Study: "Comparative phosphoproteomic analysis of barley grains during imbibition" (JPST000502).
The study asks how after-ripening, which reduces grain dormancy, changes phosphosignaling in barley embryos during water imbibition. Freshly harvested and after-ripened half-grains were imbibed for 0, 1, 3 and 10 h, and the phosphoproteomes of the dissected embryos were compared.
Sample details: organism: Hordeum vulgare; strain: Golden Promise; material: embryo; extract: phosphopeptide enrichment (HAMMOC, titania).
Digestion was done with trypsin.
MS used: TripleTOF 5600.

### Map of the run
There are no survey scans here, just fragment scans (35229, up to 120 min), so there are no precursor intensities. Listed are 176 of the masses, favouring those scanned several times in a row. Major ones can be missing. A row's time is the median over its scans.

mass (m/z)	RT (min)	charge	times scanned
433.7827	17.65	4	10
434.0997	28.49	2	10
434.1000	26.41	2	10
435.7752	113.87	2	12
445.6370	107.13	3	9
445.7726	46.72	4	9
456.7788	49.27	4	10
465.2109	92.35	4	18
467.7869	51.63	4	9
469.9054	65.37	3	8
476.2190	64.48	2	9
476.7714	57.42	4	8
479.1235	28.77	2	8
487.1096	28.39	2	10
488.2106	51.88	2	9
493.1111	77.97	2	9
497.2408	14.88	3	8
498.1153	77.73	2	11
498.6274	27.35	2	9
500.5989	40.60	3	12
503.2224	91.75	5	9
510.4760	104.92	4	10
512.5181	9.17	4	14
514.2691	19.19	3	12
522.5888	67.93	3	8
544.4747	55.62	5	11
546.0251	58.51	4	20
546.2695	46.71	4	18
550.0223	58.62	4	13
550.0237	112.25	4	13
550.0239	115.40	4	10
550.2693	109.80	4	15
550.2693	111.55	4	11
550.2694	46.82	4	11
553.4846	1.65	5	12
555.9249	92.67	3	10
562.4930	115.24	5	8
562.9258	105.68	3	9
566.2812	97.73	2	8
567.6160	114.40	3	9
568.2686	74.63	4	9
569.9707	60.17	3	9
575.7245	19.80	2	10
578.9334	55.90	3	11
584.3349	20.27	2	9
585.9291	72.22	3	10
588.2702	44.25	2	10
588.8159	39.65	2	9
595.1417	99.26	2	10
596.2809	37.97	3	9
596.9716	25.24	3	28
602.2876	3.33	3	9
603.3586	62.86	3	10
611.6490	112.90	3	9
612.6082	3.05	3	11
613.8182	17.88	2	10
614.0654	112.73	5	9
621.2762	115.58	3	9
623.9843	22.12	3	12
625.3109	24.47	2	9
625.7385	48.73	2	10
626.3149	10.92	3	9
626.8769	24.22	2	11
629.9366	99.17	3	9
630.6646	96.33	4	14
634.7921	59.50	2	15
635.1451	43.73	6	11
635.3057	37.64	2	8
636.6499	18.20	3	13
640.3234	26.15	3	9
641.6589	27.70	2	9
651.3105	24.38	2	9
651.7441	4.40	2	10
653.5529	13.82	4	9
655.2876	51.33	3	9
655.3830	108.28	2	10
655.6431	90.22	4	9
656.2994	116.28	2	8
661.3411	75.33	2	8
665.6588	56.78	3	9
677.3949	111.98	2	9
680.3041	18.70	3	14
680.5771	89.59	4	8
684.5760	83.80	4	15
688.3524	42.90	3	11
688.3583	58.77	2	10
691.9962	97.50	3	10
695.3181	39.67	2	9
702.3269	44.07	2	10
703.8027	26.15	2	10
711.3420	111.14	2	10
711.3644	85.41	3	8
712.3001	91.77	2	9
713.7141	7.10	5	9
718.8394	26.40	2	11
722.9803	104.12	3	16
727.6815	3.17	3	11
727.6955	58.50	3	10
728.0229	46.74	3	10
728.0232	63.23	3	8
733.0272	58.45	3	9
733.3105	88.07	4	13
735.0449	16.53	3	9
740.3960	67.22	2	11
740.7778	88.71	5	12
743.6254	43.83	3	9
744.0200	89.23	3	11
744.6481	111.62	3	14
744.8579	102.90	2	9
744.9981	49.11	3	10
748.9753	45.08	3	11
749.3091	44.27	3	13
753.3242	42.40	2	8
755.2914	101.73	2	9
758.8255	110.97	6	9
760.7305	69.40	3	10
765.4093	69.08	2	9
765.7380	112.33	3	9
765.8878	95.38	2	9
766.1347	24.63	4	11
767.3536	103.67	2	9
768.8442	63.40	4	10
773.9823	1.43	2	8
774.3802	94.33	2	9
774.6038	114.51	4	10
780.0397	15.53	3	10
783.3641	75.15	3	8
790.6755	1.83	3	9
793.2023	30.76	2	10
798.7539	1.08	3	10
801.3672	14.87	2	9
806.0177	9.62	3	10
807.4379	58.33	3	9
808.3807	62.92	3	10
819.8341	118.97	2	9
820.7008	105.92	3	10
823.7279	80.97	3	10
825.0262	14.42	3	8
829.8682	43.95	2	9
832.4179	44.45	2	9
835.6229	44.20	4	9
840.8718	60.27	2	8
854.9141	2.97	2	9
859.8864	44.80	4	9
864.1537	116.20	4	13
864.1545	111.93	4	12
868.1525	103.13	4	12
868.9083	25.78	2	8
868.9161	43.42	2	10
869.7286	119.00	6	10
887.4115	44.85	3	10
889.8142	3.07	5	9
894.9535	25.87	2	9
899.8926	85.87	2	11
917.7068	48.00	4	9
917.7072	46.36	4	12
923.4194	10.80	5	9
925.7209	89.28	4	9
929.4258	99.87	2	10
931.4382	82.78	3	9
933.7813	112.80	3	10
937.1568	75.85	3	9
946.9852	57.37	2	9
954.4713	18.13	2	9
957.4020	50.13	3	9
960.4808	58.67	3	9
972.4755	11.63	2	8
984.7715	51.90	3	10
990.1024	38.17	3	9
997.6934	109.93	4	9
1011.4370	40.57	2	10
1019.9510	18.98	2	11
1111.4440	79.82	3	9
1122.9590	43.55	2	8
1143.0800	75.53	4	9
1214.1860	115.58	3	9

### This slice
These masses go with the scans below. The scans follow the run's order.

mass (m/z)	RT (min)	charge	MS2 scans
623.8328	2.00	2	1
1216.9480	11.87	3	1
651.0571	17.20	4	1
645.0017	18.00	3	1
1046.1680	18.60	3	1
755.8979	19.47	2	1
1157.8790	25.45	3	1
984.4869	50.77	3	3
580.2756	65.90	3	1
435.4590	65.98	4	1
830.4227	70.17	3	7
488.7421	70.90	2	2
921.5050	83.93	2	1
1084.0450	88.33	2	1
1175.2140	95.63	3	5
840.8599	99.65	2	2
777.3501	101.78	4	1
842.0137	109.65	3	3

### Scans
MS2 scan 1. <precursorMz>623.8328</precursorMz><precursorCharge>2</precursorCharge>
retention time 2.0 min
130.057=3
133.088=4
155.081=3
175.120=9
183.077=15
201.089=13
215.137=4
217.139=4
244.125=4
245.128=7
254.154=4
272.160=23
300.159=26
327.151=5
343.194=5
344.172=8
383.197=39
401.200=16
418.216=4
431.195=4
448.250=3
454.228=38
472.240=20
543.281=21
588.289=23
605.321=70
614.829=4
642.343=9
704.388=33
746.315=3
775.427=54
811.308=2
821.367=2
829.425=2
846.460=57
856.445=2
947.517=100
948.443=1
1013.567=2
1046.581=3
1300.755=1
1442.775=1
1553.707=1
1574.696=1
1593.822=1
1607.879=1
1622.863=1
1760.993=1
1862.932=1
Top hit: (+42.01)-SAVTAAVPFWR
ID confidence: confident
Annotation: 175.120 = y1, 605.321 = y4, 704.388 = y5, 775.427 = y6, 846.460 = y7, 947.517 = y8, 1046.581 = y9, 201.089 = b2, 300.159 = b3, 401.200 = b4, 472.240 = b5, 543.281 = b6, 642.343 = b7, 344.172 = y2-NH3, 588.289 = y4-NH3, 829.425 = y7-NH3, 183.077 = b2-H2O, 383.197 = b4-H2O, 454.228 = b5-H2O, 272.160 = a3, 614.829 = parent-H2O²⁺, 245.128 = PF internal

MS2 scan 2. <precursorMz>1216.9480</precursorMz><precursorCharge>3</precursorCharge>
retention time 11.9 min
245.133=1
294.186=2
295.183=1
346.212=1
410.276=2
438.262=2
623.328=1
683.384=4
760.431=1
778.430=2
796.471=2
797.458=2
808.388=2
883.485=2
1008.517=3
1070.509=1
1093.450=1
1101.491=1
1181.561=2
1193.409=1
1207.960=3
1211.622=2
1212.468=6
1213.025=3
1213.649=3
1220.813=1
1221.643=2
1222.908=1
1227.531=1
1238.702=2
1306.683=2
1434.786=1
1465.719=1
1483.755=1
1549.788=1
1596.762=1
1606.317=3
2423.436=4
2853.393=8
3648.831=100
Top hit: APIGVGSTLPDGQLGWFDENDQLQQVSIHSLAAGK
ID confidence: probable
Annotation: 346.212 = y4, 883.485 = y9, 1238.702 = y12, 1483.755 = y27²⁺, 1606.317 = y30²⁺, 683.384 = b8, 796.471 = b9, 1008.517 = b11, 1306.683 = b14, 1549.788 = b16, 2853.393 = b27, 1221.643 = y12-NH3

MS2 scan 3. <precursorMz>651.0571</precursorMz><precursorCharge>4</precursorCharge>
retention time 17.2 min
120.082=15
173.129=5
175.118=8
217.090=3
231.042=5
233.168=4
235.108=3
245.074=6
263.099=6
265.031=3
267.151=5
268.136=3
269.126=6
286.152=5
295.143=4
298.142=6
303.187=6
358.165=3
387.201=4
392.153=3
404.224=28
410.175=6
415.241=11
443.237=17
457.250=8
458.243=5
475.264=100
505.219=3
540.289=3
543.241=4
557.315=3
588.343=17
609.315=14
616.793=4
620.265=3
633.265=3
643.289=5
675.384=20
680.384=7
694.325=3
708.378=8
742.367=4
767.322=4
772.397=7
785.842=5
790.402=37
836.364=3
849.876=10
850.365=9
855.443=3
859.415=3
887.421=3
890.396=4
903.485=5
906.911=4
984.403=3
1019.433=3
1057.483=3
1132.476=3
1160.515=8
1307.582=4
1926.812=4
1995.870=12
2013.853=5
Top hit: no peptide assigned

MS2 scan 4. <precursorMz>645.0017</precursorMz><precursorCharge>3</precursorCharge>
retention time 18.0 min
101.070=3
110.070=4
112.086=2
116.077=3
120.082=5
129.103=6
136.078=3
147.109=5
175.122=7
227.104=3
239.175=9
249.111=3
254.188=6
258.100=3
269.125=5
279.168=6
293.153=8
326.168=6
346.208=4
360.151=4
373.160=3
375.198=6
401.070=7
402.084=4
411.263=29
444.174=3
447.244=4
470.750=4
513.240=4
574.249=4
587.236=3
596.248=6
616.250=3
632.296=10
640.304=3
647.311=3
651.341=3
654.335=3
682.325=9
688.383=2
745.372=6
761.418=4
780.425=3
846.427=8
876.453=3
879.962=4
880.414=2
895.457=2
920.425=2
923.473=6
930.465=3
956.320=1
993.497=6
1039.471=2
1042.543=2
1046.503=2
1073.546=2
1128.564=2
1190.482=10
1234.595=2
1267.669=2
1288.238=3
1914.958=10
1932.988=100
Top hit: QRREELQFTLQEAER
ID confidence: probable
Annotation: 175.122 = y1, 375.198 = y3, 632.296 = y5, 745.372 = y6, 846.427 = y7, 993.497 = y8, 470.750 = b7²⁺, 651.341 = b10²⁺, 682.325 = b5-NH3, 923.473 = b7-NH3, 101.070 = a1, 1932.988 = parent, 112.086 = imm. R-NH3, 120.082 = imm. F

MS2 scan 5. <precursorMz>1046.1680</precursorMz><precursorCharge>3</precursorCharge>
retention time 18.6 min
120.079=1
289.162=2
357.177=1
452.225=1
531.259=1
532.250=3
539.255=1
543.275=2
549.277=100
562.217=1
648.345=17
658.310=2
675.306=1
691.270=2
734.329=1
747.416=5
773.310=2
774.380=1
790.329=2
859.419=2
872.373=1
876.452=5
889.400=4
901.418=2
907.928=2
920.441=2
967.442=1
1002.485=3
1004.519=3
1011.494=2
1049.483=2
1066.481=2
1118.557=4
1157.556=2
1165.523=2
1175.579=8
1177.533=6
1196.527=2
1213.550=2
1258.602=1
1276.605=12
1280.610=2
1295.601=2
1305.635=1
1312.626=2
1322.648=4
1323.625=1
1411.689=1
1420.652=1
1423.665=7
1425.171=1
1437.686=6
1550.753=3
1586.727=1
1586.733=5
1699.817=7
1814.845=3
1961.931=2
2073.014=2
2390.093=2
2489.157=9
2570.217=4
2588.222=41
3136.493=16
Top hit: GAVESVDDKFEVFYIDFGNQEVVPYNR
ID confidence: confident
Annotation: 289.162 = y2, 452.225 = y3, 549.277 = y4, 648.345 = y5, 747.416 = y6, 876.452 = y7, 1004.519 = y8, 1118.557 = y9, 1175.579 = y10, 1322.648 = y11, 1437.686 = y12, 1550.753 = y13, 357.177 = b4, 543.275 = b6, 658.310 = b7, 901.418 = b9, 1177.533 = b11, 1276.605 = b12, 1423.665 = b13, 1586.733 = b14, 1699.817 = b15, 1814.845 = b16, 907.928 = b16²⁺, 1961.931 = b17, 2390.093 = b21, 2489.157 = b22, 2588.222 = b23, 532.250 = y4-NH3, 1157.556 = y10-H2O, 1305.635 = y11-NH3, 1420.652 = y12-NH3, 1258.602 = b12-H2O, 2570.217 = b23-H2O, 3136.493 = parent, 120.079 = imm. F

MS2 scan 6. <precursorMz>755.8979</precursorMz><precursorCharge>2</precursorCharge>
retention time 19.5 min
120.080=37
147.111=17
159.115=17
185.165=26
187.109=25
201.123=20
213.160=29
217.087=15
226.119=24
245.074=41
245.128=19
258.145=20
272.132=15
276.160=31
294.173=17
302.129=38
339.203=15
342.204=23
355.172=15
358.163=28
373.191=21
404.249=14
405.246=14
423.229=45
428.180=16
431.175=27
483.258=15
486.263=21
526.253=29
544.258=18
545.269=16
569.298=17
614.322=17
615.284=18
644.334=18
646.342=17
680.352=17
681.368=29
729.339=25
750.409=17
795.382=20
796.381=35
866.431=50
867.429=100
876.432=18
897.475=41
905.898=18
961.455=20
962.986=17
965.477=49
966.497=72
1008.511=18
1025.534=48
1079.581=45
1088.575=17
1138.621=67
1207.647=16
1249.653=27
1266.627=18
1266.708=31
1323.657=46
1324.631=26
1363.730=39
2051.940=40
Top hit: FPQIQFDLVFEK
ID confidence: confident
Annotation: 147.111 = y1, 276.160 = y2, 423.229 = y3, 750.409 = y6, 897.475 = y7, 1025.534 = y8, 1138.621 = y9, 1363.730 = y11, 245.128 = b2, 373.191 = b3, 486.263 = b4, 614.322 = b5, 876.432 = b7, 1088.575 = b9, 258.145 = y2-H2O, 1008.511 = y8-NH3, 1249.653 = y10-NH3, 355.172 = b3-H2O, 339.203 = PQI internal, 120.080 = imm. F

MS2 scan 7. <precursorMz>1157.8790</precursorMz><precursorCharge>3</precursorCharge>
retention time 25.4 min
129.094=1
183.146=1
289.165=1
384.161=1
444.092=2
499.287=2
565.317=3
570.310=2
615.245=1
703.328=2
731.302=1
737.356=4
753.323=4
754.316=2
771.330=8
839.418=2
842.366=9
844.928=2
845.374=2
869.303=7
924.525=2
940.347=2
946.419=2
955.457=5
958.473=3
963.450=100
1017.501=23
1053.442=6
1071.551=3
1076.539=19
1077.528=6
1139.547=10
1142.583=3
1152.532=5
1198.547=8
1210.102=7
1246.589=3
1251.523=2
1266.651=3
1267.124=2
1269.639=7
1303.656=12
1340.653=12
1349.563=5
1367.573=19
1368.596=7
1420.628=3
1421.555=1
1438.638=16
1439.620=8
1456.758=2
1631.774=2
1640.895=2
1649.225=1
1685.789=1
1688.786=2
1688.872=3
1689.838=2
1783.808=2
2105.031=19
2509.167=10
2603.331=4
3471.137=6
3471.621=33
Top hit: S(+79.97)M(+15.99)EPNTIAITNVAPTFGNDVNLLPEGDYINR
ID confidence: probable
Annotation: 289.165 = y2, 565.317 = y4, 737.356 = y6, 963.450 = y8, 1076.539 = y9, 1303.656 = y11, 1631.774 = y14, 844.928 = y15²⁺, 1017.501 = y18²⁺, 2105.031 = y19, 1210.102 = y22²⁺, 1266.651 = y23²⁺, 2603.331 = y24, 444.092 = b3, 869.303 = b7, 940.347 = b8, 1053.442 = b9, 1367.573 = b12, 1438.638 = b13, 1783.808 = b16, 2509.167 = b23, 946.419 = y8-NH3, 771.330 = b7-H3PO4, 842.366 = b8-H3PO4, 955.457 = b9-H3PO4, 1269.639 = b12-H3PO4, 1349.563 = b12-H2O, 1340.653 = b13-H3PO4, 1420.628 = b13-H2O, 1685.789 = b16-H3PO4, 3471.621 = parent

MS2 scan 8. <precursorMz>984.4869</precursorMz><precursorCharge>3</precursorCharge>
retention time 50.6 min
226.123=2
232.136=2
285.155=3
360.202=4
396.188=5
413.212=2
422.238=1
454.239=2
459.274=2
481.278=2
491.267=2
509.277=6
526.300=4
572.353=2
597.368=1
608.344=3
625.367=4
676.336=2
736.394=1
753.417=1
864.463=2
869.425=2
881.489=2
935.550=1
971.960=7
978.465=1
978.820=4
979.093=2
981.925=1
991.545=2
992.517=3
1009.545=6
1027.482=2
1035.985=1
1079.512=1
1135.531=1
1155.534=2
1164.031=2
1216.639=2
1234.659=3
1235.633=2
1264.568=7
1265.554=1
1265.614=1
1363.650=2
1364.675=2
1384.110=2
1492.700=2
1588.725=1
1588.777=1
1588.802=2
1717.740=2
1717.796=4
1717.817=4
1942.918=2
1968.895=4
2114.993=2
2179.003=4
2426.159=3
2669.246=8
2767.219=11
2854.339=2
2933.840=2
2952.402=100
Top hit: QGVQIVQQQPQPQEVGQC(+305.07)VLVQGR
ID confidence: probable
Annotation: 232.136 = y2, 360.202 = y3, 459.274 = y4, 572.353 = y5, 1079.512 = y7, 1264.568 = y9, 1363.650 = y10, 1492.700 = y11, 1717.796 = y13, 1942.918 = y15, 971.960 = y15²⁺, 1035.985 = y16²⁺, 1164.031 = y18²⁺, 2426.159 = y19, 285.155 = b3, 413.212 = b4, 526.300 = b5, 625.367 = b6, 753.417 = b7, 881.489 = b8, 1009.545 = b9, 1234.659 = b11, 1588.802 = b14, 1027.482 = y16-NH3²⁺, 1155.534 = y18-NH3²⁺, 396.188 = b4-NH3, 509.277 = b5-NH3, 608.344 = b6-NH3, 736.394 = b7-NH3, 864.463 = b8-NH3, 991.545 = b9-H2O, 992.517 = b9-NH3, 1216.639 = b11-H2O, 978.465 = parent-H2O³⁺, 978.820 = parent-NH3³⁺

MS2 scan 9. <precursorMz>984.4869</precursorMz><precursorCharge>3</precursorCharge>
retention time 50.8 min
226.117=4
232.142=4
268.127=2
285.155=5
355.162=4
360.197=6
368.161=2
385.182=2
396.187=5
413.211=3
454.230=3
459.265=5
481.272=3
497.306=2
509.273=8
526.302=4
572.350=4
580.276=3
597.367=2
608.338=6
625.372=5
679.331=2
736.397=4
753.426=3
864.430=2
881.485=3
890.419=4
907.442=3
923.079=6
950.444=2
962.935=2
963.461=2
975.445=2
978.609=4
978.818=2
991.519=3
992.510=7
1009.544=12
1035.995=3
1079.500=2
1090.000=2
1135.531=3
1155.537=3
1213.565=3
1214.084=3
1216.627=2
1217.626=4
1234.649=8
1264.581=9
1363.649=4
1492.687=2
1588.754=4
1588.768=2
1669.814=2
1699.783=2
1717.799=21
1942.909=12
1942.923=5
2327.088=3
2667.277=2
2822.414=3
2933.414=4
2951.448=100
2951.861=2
Same precursor as scan 8 and at about the same time. Shared peaks include scan 8's y5, y7, y9, y10, y11, y13, y15 and y16²⁺.
Top hit: QGVQIVQQQPQPQEVGQC(+305.07)VLVQGR
ID confidence: probable
Annotation: 232.142 = y2, 360.197 = y3, 459.265 = y4, 572.350 = y5, 1079.500 = y7, 1264.581 = y9, 1363.649 = y10, 1492.687 = y11, 1717.799 = y13, 1942.909 = y15, 1035.995 = y16²⁺, 2327.088 = y18, 1213.565 = y19²⁺, 2667.277 = y21, 285.155 = b3, 413.211 = b4, 526.302 = b5, 625.372 = b6, 753.426 = b7, 881.485 = b8, 1009.544 = b9, 1234.649 = b11, 1699.783 = y13-H2O, 963.461 = y15-NH3²⁺, 1155.537 = y18-NH3²⁺, 268.127 = b3-NH3, 396.187 = b4-NH3, 509.273 = b5-NH3, 608.338 = b6-NH3, 736.397 = b7-NH3, 991.519 = b9-H2O, 992.510 = b9-NH3, 1216.627 = b11-H2O, 1217.626 = b11-NH3, 978.818 = parent-NH3³⁺, 2951.448 = parent, 226.117 = QP internal, 355.162 = PQE internal, 385.182 = QQQ internal, 454.230 = PQEV internal, 580.276 = PQPQE internal

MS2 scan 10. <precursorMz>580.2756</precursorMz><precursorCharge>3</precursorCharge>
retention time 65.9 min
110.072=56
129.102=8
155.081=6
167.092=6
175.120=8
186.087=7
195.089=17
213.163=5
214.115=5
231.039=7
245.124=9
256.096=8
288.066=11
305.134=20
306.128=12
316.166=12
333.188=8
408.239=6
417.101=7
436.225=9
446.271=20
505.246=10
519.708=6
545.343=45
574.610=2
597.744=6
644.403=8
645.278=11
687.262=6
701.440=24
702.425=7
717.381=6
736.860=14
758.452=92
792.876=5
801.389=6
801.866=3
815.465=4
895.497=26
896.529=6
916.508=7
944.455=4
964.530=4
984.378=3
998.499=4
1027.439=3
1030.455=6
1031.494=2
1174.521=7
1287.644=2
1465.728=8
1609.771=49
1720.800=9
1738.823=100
Top hit: HGQIC(+305.07)HGGVVLASR
ID confidence: probable
Annotation: 175.120 = y1, 333.188 = y3, 446.271 = y4, 545.343 = y5, 644.403 = y6, 701.440 = y7, 758.452 = y8, 895.497 = y9, 801.389 = y13²⁺, 195.089 = b2, 436.225 = b4, 519.708 = b7²⁺, 597.744 = b9²⁺, 245.124 = y2-NH3, 316.166 = y3-NH3, 792.876 = y13-NH3²⁺, 305.134 = b3-H2O, 167.092 = a2, 408.239 = a4, 574.610 = parent-NH3³⁺, 1738.823 = parent, 186.087 = GQ internal, 110.072 = imm. H

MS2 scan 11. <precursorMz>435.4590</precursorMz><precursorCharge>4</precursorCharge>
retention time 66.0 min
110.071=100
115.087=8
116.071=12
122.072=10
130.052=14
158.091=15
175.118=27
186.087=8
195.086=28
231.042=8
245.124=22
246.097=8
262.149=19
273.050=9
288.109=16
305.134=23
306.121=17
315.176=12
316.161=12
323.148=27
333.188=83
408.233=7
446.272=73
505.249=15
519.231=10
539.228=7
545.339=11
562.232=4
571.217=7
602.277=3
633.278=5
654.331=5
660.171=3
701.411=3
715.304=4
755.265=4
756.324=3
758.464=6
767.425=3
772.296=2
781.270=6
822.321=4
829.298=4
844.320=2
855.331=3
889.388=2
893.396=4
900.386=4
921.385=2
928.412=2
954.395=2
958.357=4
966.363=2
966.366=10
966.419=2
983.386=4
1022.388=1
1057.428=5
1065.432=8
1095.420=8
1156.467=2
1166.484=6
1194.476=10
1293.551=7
The same neutral mass as scan 10, at another charge and at about the same time. Shared peaks include that scan's b2, y1, y3, y4, y5 and y8.
Top hit: HGQIC(+305.07)HGGVVLASR
ID confidence: probable
Annotation: 175.118 = y1, 262.149 = y2, 333.188 = y3, 446.272 = y4, 545.339 = y5, 758.464 = y8, 195.086 = b2, 323.148 = b3, 844.320 = b5, 1095.420 = b8, 1194.476 = b9, 1293.551 = b10, 158.091 = y1-NH3, 245.124 = y2-NH3, 315.176 = y3-H2O, 316.161 = y3-NH3, 305.134 = b3-H2O, 306.121 = b3-NH3, 1166.484 = a9, 186.087 = GQ internal, 110.071 = imm. H

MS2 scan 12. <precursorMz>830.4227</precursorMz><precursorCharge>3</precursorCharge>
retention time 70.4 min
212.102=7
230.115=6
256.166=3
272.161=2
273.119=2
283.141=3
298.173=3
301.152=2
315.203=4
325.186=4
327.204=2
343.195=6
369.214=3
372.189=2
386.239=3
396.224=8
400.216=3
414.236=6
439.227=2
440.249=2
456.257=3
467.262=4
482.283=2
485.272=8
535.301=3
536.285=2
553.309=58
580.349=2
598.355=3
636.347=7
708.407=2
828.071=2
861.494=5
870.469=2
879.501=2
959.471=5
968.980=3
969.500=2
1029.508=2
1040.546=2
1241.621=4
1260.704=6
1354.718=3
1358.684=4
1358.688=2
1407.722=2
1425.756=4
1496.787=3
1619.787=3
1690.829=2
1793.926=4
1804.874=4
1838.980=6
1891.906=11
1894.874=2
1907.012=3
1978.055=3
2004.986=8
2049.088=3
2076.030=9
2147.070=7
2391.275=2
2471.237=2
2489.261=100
Top hit: ASALAALSNAFNPSSKPKT(+79.97)PPPSR
ID confidence: likely
Lower-ranked matches: ASALAALSNAFNPSS(+79.97)KPKTPPPSR (unlikely); ASALAALSNAFNPS(+79.97)SKPKTPPPSR (unlikely)
Positional isomers that this scan does not fully resolve.
Annotation (best match): 456.257 = y4, 553.309 = y5, 959.471 = y8, 1358.684 = y12, 1619.787 = y14, 1690.829 = y15, 1804.874 = y16, 1891.906 = y17, 2004.986 = y18, 2076.030 = y19, 2147.070 = y20, 230.115 = b3, 343.195 = b4, 414.236 = b5, 485.272 = b6, 598.355 = b7, 870.469 = b10, 968.980 = b19²⁺, 439.227 = y4-NH3, 535.301 = y5-H2O, 536.285 = y5-NH3, 636.347 = y6-H3PO4, 861.494 = y8-H3PO4, 1260.704 = y12-H3PO4, 1793.926 = y17-H3PO4, 1907.012 = y18-H3PO4, 1978.055 = y19-H3PO4, 1029.508 = y19-H2O²⁺, 2049.088 = y20-H3PO4, 212.102 = b3-H2O, 325.186 = b4-H2O, 396.224 = b5-H2O, 467.262 = b6-H2O, 580.349 = b7-H2O, 1838.980 = b19-H3PO4, 315.203 = a4, 386.239 = a5, 2489.261 = parent, 256.166 = ALA internal, 272.161 = SAL internal, 273.119 = SNA internal, 327.204 = ALAA internal, 400.216 = PSSK internal

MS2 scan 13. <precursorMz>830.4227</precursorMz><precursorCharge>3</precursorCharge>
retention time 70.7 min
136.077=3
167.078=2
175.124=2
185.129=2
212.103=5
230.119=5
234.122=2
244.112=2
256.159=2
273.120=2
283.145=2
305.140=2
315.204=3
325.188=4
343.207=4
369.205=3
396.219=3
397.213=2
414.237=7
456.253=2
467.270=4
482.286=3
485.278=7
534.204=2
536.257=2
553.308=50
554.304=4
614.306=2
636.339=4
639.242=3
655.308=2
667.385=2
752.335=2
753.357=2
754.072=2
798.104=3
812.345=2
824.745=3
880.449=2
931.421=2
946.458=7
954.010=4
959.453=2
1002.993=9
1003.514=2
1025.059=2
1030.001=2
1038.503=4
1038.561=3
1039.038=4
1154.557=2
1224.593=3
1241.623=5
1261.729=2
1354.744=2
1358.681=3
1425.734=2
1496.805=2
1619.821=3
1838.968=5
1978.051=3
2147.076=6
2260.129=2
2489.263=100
Top hit: ASALAALSNAFNPSSKPKT(+79.97)PPPSR
ID confidence: probable
Annotation: 456.253 = y4, 553.308 = y5, 959.453 = y8, 1358.681 = y12, 1619.821 = y14, 946.458 = y17²⁺, 1002.993 = y18²⁺, 1038.503 = y19²⁺, 2147.076 = y20, 2260.129 = y21, 414.237 = b5, 485.278 = b6, 636.339 = y6-H3PO4, 954.010 = y18-H3PO4²⁺, 1978.051 = y19-H3PO4, 1030.001 = y19-NH3²⁺, 1025.059 = y20-H3PO4²⁺, 212.103 = b3-H2O, 325.188 = b4-H2O, 396.219 = b5-H2O, 467.270 = b6-H2O, 667.385 = b8-H2O, 1838.968 = b19-H3PO4, 824.745 = parent-NH3³⁺, 2489.263 = parent, 185.129 = AL internal, 273.120 = SNA internal

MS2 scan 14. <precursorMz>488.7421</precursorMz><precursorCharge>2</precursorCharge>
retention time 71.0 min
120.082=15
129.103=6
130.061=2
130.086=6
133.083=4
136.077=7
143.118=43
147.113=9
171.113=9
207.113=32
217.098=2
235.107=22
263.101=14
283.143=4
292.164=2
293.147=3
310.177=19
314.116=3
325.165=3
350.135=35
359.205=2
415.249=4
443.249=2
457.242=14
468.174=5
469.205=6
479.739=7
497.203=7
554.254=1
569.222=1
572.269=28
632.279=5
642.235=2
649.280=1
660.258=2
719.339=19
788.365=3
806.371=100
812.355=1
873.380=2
Top hit: GLSFDFYK
ID confidence: confident
Annotation: 147.113 = y1, 310.177 = y2, 457.242 = y3, 572.269 = y4, 719.339 = y5, 806.371 = y6, 171.113 = b2, 129.103 = y1-H2O, 130.086 = y1-NH3, 292.164 = y2-H2O, 293.147 = y2-NH3, 554.254 = y4-H2O, 788.365 = y6-H2O, 812.355 = b7-H2O, 143.118 = a2, 479.739 = parent-H2O²⁺, 207.113 = SF-CO internal, 217.098 = SF-H2O internal, 235.107 = SF internal, 263.101 = FD internal, 350.135 = SFD internal, 497.203 = SFDF internal, 120.082 = imm. F, 136.077 = imm. Y

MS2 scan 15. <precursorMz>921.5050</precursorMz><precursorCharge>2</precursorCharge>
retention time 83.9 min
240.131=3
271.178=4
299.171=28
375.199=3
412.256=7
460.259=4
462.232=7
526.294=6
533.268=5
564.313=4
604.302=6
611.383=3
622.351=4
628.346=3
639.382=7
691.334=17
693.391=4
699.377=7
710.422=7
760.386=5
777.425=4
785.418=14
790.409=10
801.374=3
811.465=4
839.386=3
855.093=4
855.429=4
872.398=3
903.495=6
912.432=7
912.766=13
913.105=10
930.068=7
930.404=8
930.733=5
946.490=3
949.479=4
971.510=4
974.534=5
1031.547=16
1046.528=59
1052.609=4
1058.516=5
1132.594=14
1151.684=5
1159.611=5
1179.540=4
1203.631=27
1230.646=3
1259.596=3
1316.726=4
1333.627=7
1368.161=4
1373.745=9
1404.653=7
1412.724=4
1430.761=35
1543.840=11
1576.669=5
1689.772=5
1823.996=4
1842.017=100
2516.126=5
Top hit: NALIGGIATGALVSAASNNK
ID confidence: confident
Annotation: 375.199 = y3, 462.232 = y4, 533.268 = y5, 604.302 = y6, 691.334 = y7, 790.409 = y8, 903.495 = y9, 974.534 = y10, 1031.547 = y11, 1132.594 = y12, 1203.631 = y13, 1316.726 = y14, 1373.745 = y15, 1430.761 = y16, 1543.840 = y17, 299.171 = b3, 412.256 = b4, 526.294 = b6, 639.382 = b7, 710.422 = b8, 811.465 = b9, 1052.609 = b12, 1151.684 = b13, 622.351 = b7-NH3, 693.391 = b8-NH3, 271.178 = a3, 611.383 = a7, 1842.017 = parent

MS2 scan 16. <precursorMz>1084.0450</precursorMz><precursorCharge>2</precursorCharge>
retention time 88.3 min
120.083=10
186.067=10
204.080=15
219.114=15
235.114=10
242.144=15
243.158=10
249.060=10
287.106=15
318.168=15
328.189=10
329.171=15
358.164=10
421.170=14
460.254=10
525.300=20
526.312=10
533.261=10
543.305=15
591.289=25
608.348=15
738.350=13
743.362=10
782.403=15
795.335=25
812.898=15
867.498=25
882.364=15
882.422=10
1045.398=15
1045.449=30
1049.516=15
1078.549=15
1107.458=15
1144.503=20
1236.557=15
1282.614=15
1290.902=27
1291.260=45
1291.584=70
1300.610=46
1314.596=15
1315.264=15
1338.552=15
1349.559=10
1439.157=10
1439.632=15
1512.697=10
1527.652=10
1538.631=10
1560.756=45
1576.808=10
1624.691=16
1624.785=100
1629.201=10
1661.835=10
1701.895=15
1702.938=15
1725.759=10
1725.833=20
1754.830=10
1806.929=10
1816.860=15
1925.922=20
Top hit: IQSLTPNIGVVYSGM(+15.99)GPDFR
ID confidence: probable
Annotation: 591.289 = y5, 795.335 = y7, 882.364 = y8, 1045.449 = y9, 1144.503 = y10, 1300.610 = y12, 1624.785 = y15, 812.898 = y15²⁺, 1725.833 = y16, 1925.922 = y18, 543.305 = b5, 867.498 = b8, 1576.808 = b15, 1282.614 = y12-H2O, 1661.835 = y16-CH4SO, 525.300 = b5-H2O, 120.083 = imm. F

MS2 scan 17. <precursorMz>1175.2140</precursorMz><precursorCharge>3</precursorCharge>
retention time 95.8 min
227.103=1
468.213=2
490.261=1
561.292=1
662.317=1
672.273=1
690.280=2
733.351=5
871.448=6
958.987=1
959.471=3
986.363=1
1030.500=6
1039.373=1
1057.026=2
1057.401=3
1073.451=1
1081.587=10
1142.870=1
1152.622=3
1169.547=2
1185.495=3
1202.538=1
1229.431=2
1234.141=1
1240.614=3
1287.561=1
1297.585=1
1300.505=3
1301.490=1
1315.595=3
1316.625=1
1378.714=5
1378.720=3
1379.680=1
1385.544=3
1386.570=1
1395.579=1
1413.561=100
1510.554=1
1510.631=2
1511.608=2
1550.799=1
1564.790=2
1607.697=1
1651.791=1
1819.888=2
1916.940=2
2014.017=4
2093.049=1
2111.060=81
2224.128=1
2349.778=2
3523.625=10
Top hit: (+42.01)-ADPAHSS(+79.97)PTAGDALPPPPASDAPEAPLPAAAADLDK
ID confidence: likely
Lower-ranked matches: (+42.01)-ADPAHS(+79.97)SPTAGDALPPPPASDAPEAPLPAAAADLDK (unlikely)
Positional isomers that this scan does not fully resolve.
Annotation (best match): 561.292 = y5, 871.448 = y9, 1081.587 = y11, 1152.622 = y12, 1378.720 = y14, 1564.790 = y16, 1651.791 = y17, 1819.888 = y19, 1916.940 = y20, 958.987 = y20²⁺, 2014.017 = y21, 2111.060 = y22, 2224.128 = y23, 1234.141 = y26²⁺, 986.363 = b9, 1057.401 = b10, 1229.431 = b12, 1300.505 = b13, 1413.561 = b14, 1510.631 = b15, 1607.697 = b16, 1073.451 = b22²⁺, 2093.049 = y22-H2O, 690.280 = b7-H3PO4, 1039.373 = b10-H2O, 1315.595 = b14-H3PO4, 1395.579 = b14-H2O, 1169.547 = parent-NH3³⁺, 3523.625 = parent, 227.103 = PE internal

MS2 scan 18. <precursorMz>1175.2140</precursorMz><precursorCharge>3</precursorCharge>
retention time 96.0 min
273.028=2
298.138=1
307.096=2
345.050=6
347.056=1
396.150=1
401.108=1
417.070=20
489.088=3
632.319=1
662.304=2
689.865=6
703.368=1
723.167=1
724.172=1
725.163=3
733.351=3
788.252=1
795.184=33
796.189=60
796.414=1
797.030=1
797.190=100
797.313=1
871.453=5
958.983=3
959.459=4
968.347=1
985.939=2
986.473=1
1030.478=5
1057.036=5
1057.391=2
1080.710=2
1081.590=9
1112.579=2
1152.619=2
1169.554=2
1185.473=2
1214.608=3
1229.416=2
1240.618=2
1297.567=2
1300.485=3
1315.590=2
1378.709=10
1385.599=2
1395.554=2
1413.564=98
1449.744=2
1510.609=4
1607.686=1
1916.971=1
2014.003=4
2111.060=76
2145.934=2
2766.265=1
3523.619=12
Top hit: (+42.01)-ADPAHSS(+79.97)PTAGDALPPPPASDAPEAPLPAAAADLDK
ID confidence: likely
Lower-ranked matches: (+42.01)-ADPAHS(+79.97)SPTAGDALPPPPASDAPEAPLPAAAADLDK (unlikely)
Positional isomers that this scan does not fully resolve.
Annotation (best match): 632.319 = y6, 703.368 = y7, 871.453 = y9, 1081.590 = y11, 1152.619 = y12, 1378.709 = y14, 689.865 = y14²⁺, 1449.744 = y15, 1916.971 = y20, 958.983 = y20²⁺, 2014.003 = y21, 2111.060 = y22, 1112.579 = y23²⁺, 788.252 = b7, 1057.391 = b10, 1300.485 = b13, 1413.564 = b14, 1510.609 = b15, 1607.686 = b16, 2145.934 = b22, 968.347 = b9-H2O, 1315.590 = b14-H3PO4, 1395.554 = b14-H2O, 298.138 = a3, 1169.554 = parent-NH3³⁺, 3523.619 = parent

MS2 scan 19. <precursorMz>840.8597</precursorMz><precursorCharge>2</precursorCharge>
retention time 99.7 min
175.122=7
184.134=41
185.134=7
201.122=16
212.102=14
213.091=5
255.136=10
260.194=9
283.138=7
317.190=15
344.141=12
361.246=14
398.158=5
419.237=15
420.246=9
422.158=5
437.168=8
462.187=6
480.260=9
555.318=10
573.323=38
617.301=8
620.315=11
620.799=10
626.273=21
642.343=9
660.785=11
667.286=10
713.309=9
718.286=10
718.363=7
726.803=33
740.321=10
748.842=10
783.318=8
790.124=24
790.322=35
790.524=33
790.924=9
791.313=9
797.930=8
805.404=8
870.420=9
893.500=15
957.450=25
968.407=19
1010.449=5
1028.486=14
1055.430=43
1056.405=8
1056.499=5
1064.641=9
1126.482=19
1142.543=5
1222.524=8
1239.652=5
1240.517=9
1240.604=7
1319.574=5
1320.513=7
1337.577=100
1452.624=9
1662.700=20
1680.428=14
Top hit: DIDPNASNNS(+79.97)PDTLK
ID confidence: confident
Annotation: 260.194 = y2, 361.246 = y3, 573.323 = y5, 740.321 = y6, 968.407 = y8, 1055.430 = y9, 1126.482 = y10, 1240.517 = y11, 1337.577 = y12, 1452.624 = y13, 726.803 = y13²⁺, 344.141 = b3, 626.273 = b6, 713.309 = b7, 555.318 = y5-H2O, 642.343 = y6-H3PO4, 870.420 = y8-H3PO4, 957.450 = y9-H3PO4, 1028.486 = y10-H3PO4, 1142.543 = y11-H3PO4, 1222.524 = y11-H2O, 1319.574 = y12-H2O, 660.785 = y12-NH3²⁺, 718.286 = y13-NH3²⁺, 201.122 = a2, 212.102 = PN internal, 283.138 = PNA internal

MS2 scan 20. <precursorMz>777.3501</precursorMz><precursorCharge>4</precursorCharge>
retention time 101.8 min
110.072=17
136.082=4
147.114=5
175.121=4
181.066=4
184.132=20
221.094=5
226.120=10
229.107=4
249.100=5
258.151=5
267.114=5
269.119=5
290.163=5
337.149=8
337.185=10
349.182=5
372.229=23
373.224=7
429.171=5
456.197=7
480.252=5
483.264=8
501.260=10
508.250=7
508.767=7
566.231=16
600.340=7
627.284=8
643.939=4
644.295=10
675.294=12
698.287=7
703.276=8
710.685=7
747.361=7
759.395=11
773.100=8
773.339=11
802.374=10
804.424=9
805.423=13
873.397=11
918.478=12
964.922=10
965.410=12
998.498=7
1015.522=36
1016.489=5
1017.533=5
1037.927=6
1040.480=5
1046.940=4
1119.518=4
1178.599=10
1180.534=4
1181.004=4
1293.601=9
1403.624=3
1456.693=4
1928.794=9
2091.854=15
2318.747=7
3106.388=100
Top hit: DNQAHHVAHQSSSGHGYDYPNGFVEPQK
ID confidence: confident
Annotation: 147.114 = y1, 372.229 = y3, 501.260 = y4, 600.340 = y5, 804.424 = y7, 918.478 = y8, 1015.522 = y9, 1178.599 = y10, 1293.601 = y11, 1456.693 = y12, 429.171 = b4, 566.231 = b5, 802.374 = b7, 873.397 = b8, 1928.794 = b18, 964.922 = b18²⁺, 2091.854 = b19, 483.264 = y4-H2O, 998.498 = y9-NH3, 1037.927 = b19-NH3²⁺, 773.100 = parent-NH3⁴⁺, 3106.388 = parent, 110.072 = imm. H

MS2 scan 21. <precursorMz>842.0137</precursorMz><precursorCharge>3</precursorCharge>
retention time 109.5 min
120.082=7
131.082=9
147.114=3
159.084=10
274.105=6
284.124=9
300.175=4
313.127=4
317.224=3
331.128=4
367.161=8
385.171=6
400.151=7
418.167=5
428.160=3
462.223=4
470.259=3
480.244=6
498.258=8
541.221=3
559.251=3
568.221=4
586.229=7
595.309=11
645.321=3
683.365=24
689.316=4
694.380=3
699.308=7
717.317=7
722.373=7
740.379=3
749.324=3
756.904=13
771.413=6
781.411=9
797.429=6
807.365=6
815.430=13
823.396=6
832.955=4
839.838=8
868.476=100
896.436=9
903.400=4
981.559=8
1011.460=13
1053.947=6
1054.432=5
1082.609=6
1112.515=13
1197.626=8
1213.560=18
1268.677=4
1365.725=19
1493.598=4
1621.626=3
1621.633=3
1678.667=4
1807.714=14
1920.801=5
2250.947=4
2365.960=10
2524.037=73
Top hit: SADGSWLWC(+305.07)TTDDSVYDAVK
ID confidence: probable
Annotation: 147.114 = y1, 317.224 = y3, 595.309 = y5, 694.380 = y6, 781.411 = y7, 896.436 = y8, 1011.460 = y9, 1112.515 = y10, 1213.560 = y11, 1621.633 = y12, 1807.714 = y13, 1920.801 = y14, 1053.947 = y15²⁺, 2250.947 = y17, 2365.960 = y18, 274.105 = b3, 331.128 = b4, 717.317 = b7, 903.400 = b8, 400.151 = b5-H2O, 586.229 = b6-H2O, 699.308 = b7-H2O, 131.082 = a2, 2524.037 = parent

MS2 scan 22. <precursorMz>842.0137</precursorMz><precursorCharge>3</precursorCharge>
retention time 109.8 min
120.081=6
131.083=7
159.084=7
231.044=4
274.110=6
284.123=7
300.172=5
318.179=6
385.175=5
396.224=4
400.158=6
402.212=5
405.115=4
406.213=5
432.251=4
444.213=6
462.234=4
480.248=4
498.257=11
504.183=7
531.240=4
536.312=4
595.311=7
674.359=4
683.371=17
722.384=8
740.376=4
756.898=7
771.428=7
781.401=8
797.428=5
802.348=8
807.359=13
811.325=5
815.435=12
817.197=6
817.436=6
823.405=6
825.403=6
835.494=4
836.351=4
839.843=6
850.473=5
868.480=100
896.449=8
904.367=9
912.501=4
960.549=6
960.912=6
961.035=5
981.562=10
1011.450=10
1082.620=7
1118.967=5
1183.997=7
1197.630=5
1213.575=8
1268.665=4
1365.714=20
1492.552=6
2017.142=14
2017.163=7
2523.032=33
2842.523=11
Top hit: SADGSWLWC(+305.07)TTDDSVYDAVK
ID confidence: possible
Annotation: 432.251 = y4, 595.311 = y5, 781.401 = y7, 896.449 = y8, 1011.450 = y9, 1213.575 = y11, 811.325 = y12²⁺, 904.367 = y13²⁺, 960.912 = y14²⁺, 274.110 = b3, 131.083 = a2, 836.351 = parent-NH3³⁺

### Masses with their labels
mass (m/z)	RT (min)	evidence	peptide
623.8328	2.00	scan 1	(+42.01)-SAVTAAVPFWR
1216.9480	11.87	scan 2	APIGVGSTLPDGQLGWFDENDQLQQVSIHSLAAGK
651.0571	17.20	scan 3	unknown
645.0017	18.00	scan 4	QRREELQFTLQEAER
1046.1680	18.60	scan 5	GAVESVDDKFEVFYIDFGNQEVVPYNR
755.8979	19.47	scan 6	FPQIQFDLVFEK
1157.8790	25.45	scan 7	S(+79.97)M(+15.99)EPNTIAITNVAPTFGNDVNLLPEGDYINR
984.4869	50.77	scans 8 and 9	QGVQIVQQQPQPQEVGQC(+305.07)VLVQGR
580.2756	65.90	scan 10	HGQIC(+305.07)HGGVVLASR
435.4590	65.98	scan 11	HGQIC(+305.07)HGGVVLASR
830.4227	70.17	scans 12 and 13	ASALAALSNAFNPSSKPKT(+79.97)PPPSR
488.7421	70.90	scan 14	GLSFDFYK
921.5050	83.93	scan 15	NALIGGIATGALVSAASNNK
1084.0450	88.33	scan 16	IQSLTPNIGVVYSGM(+15.99)GPDFR
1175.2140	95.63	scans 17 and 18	(+42.01)-ADPAHSS(+79.97)PTAGDALPPPPASDAPEAPLPAAAADLDK (site uncertain)
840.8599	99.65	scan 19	DIDPNASNNS(+79.97)PDTLK
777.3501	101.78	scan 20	DNQAHHVAHQSSSGHGYDYPNGFVEPQK
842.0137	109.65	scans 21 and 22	SADGSWLWC(+305.07)TTDDSVYDAVK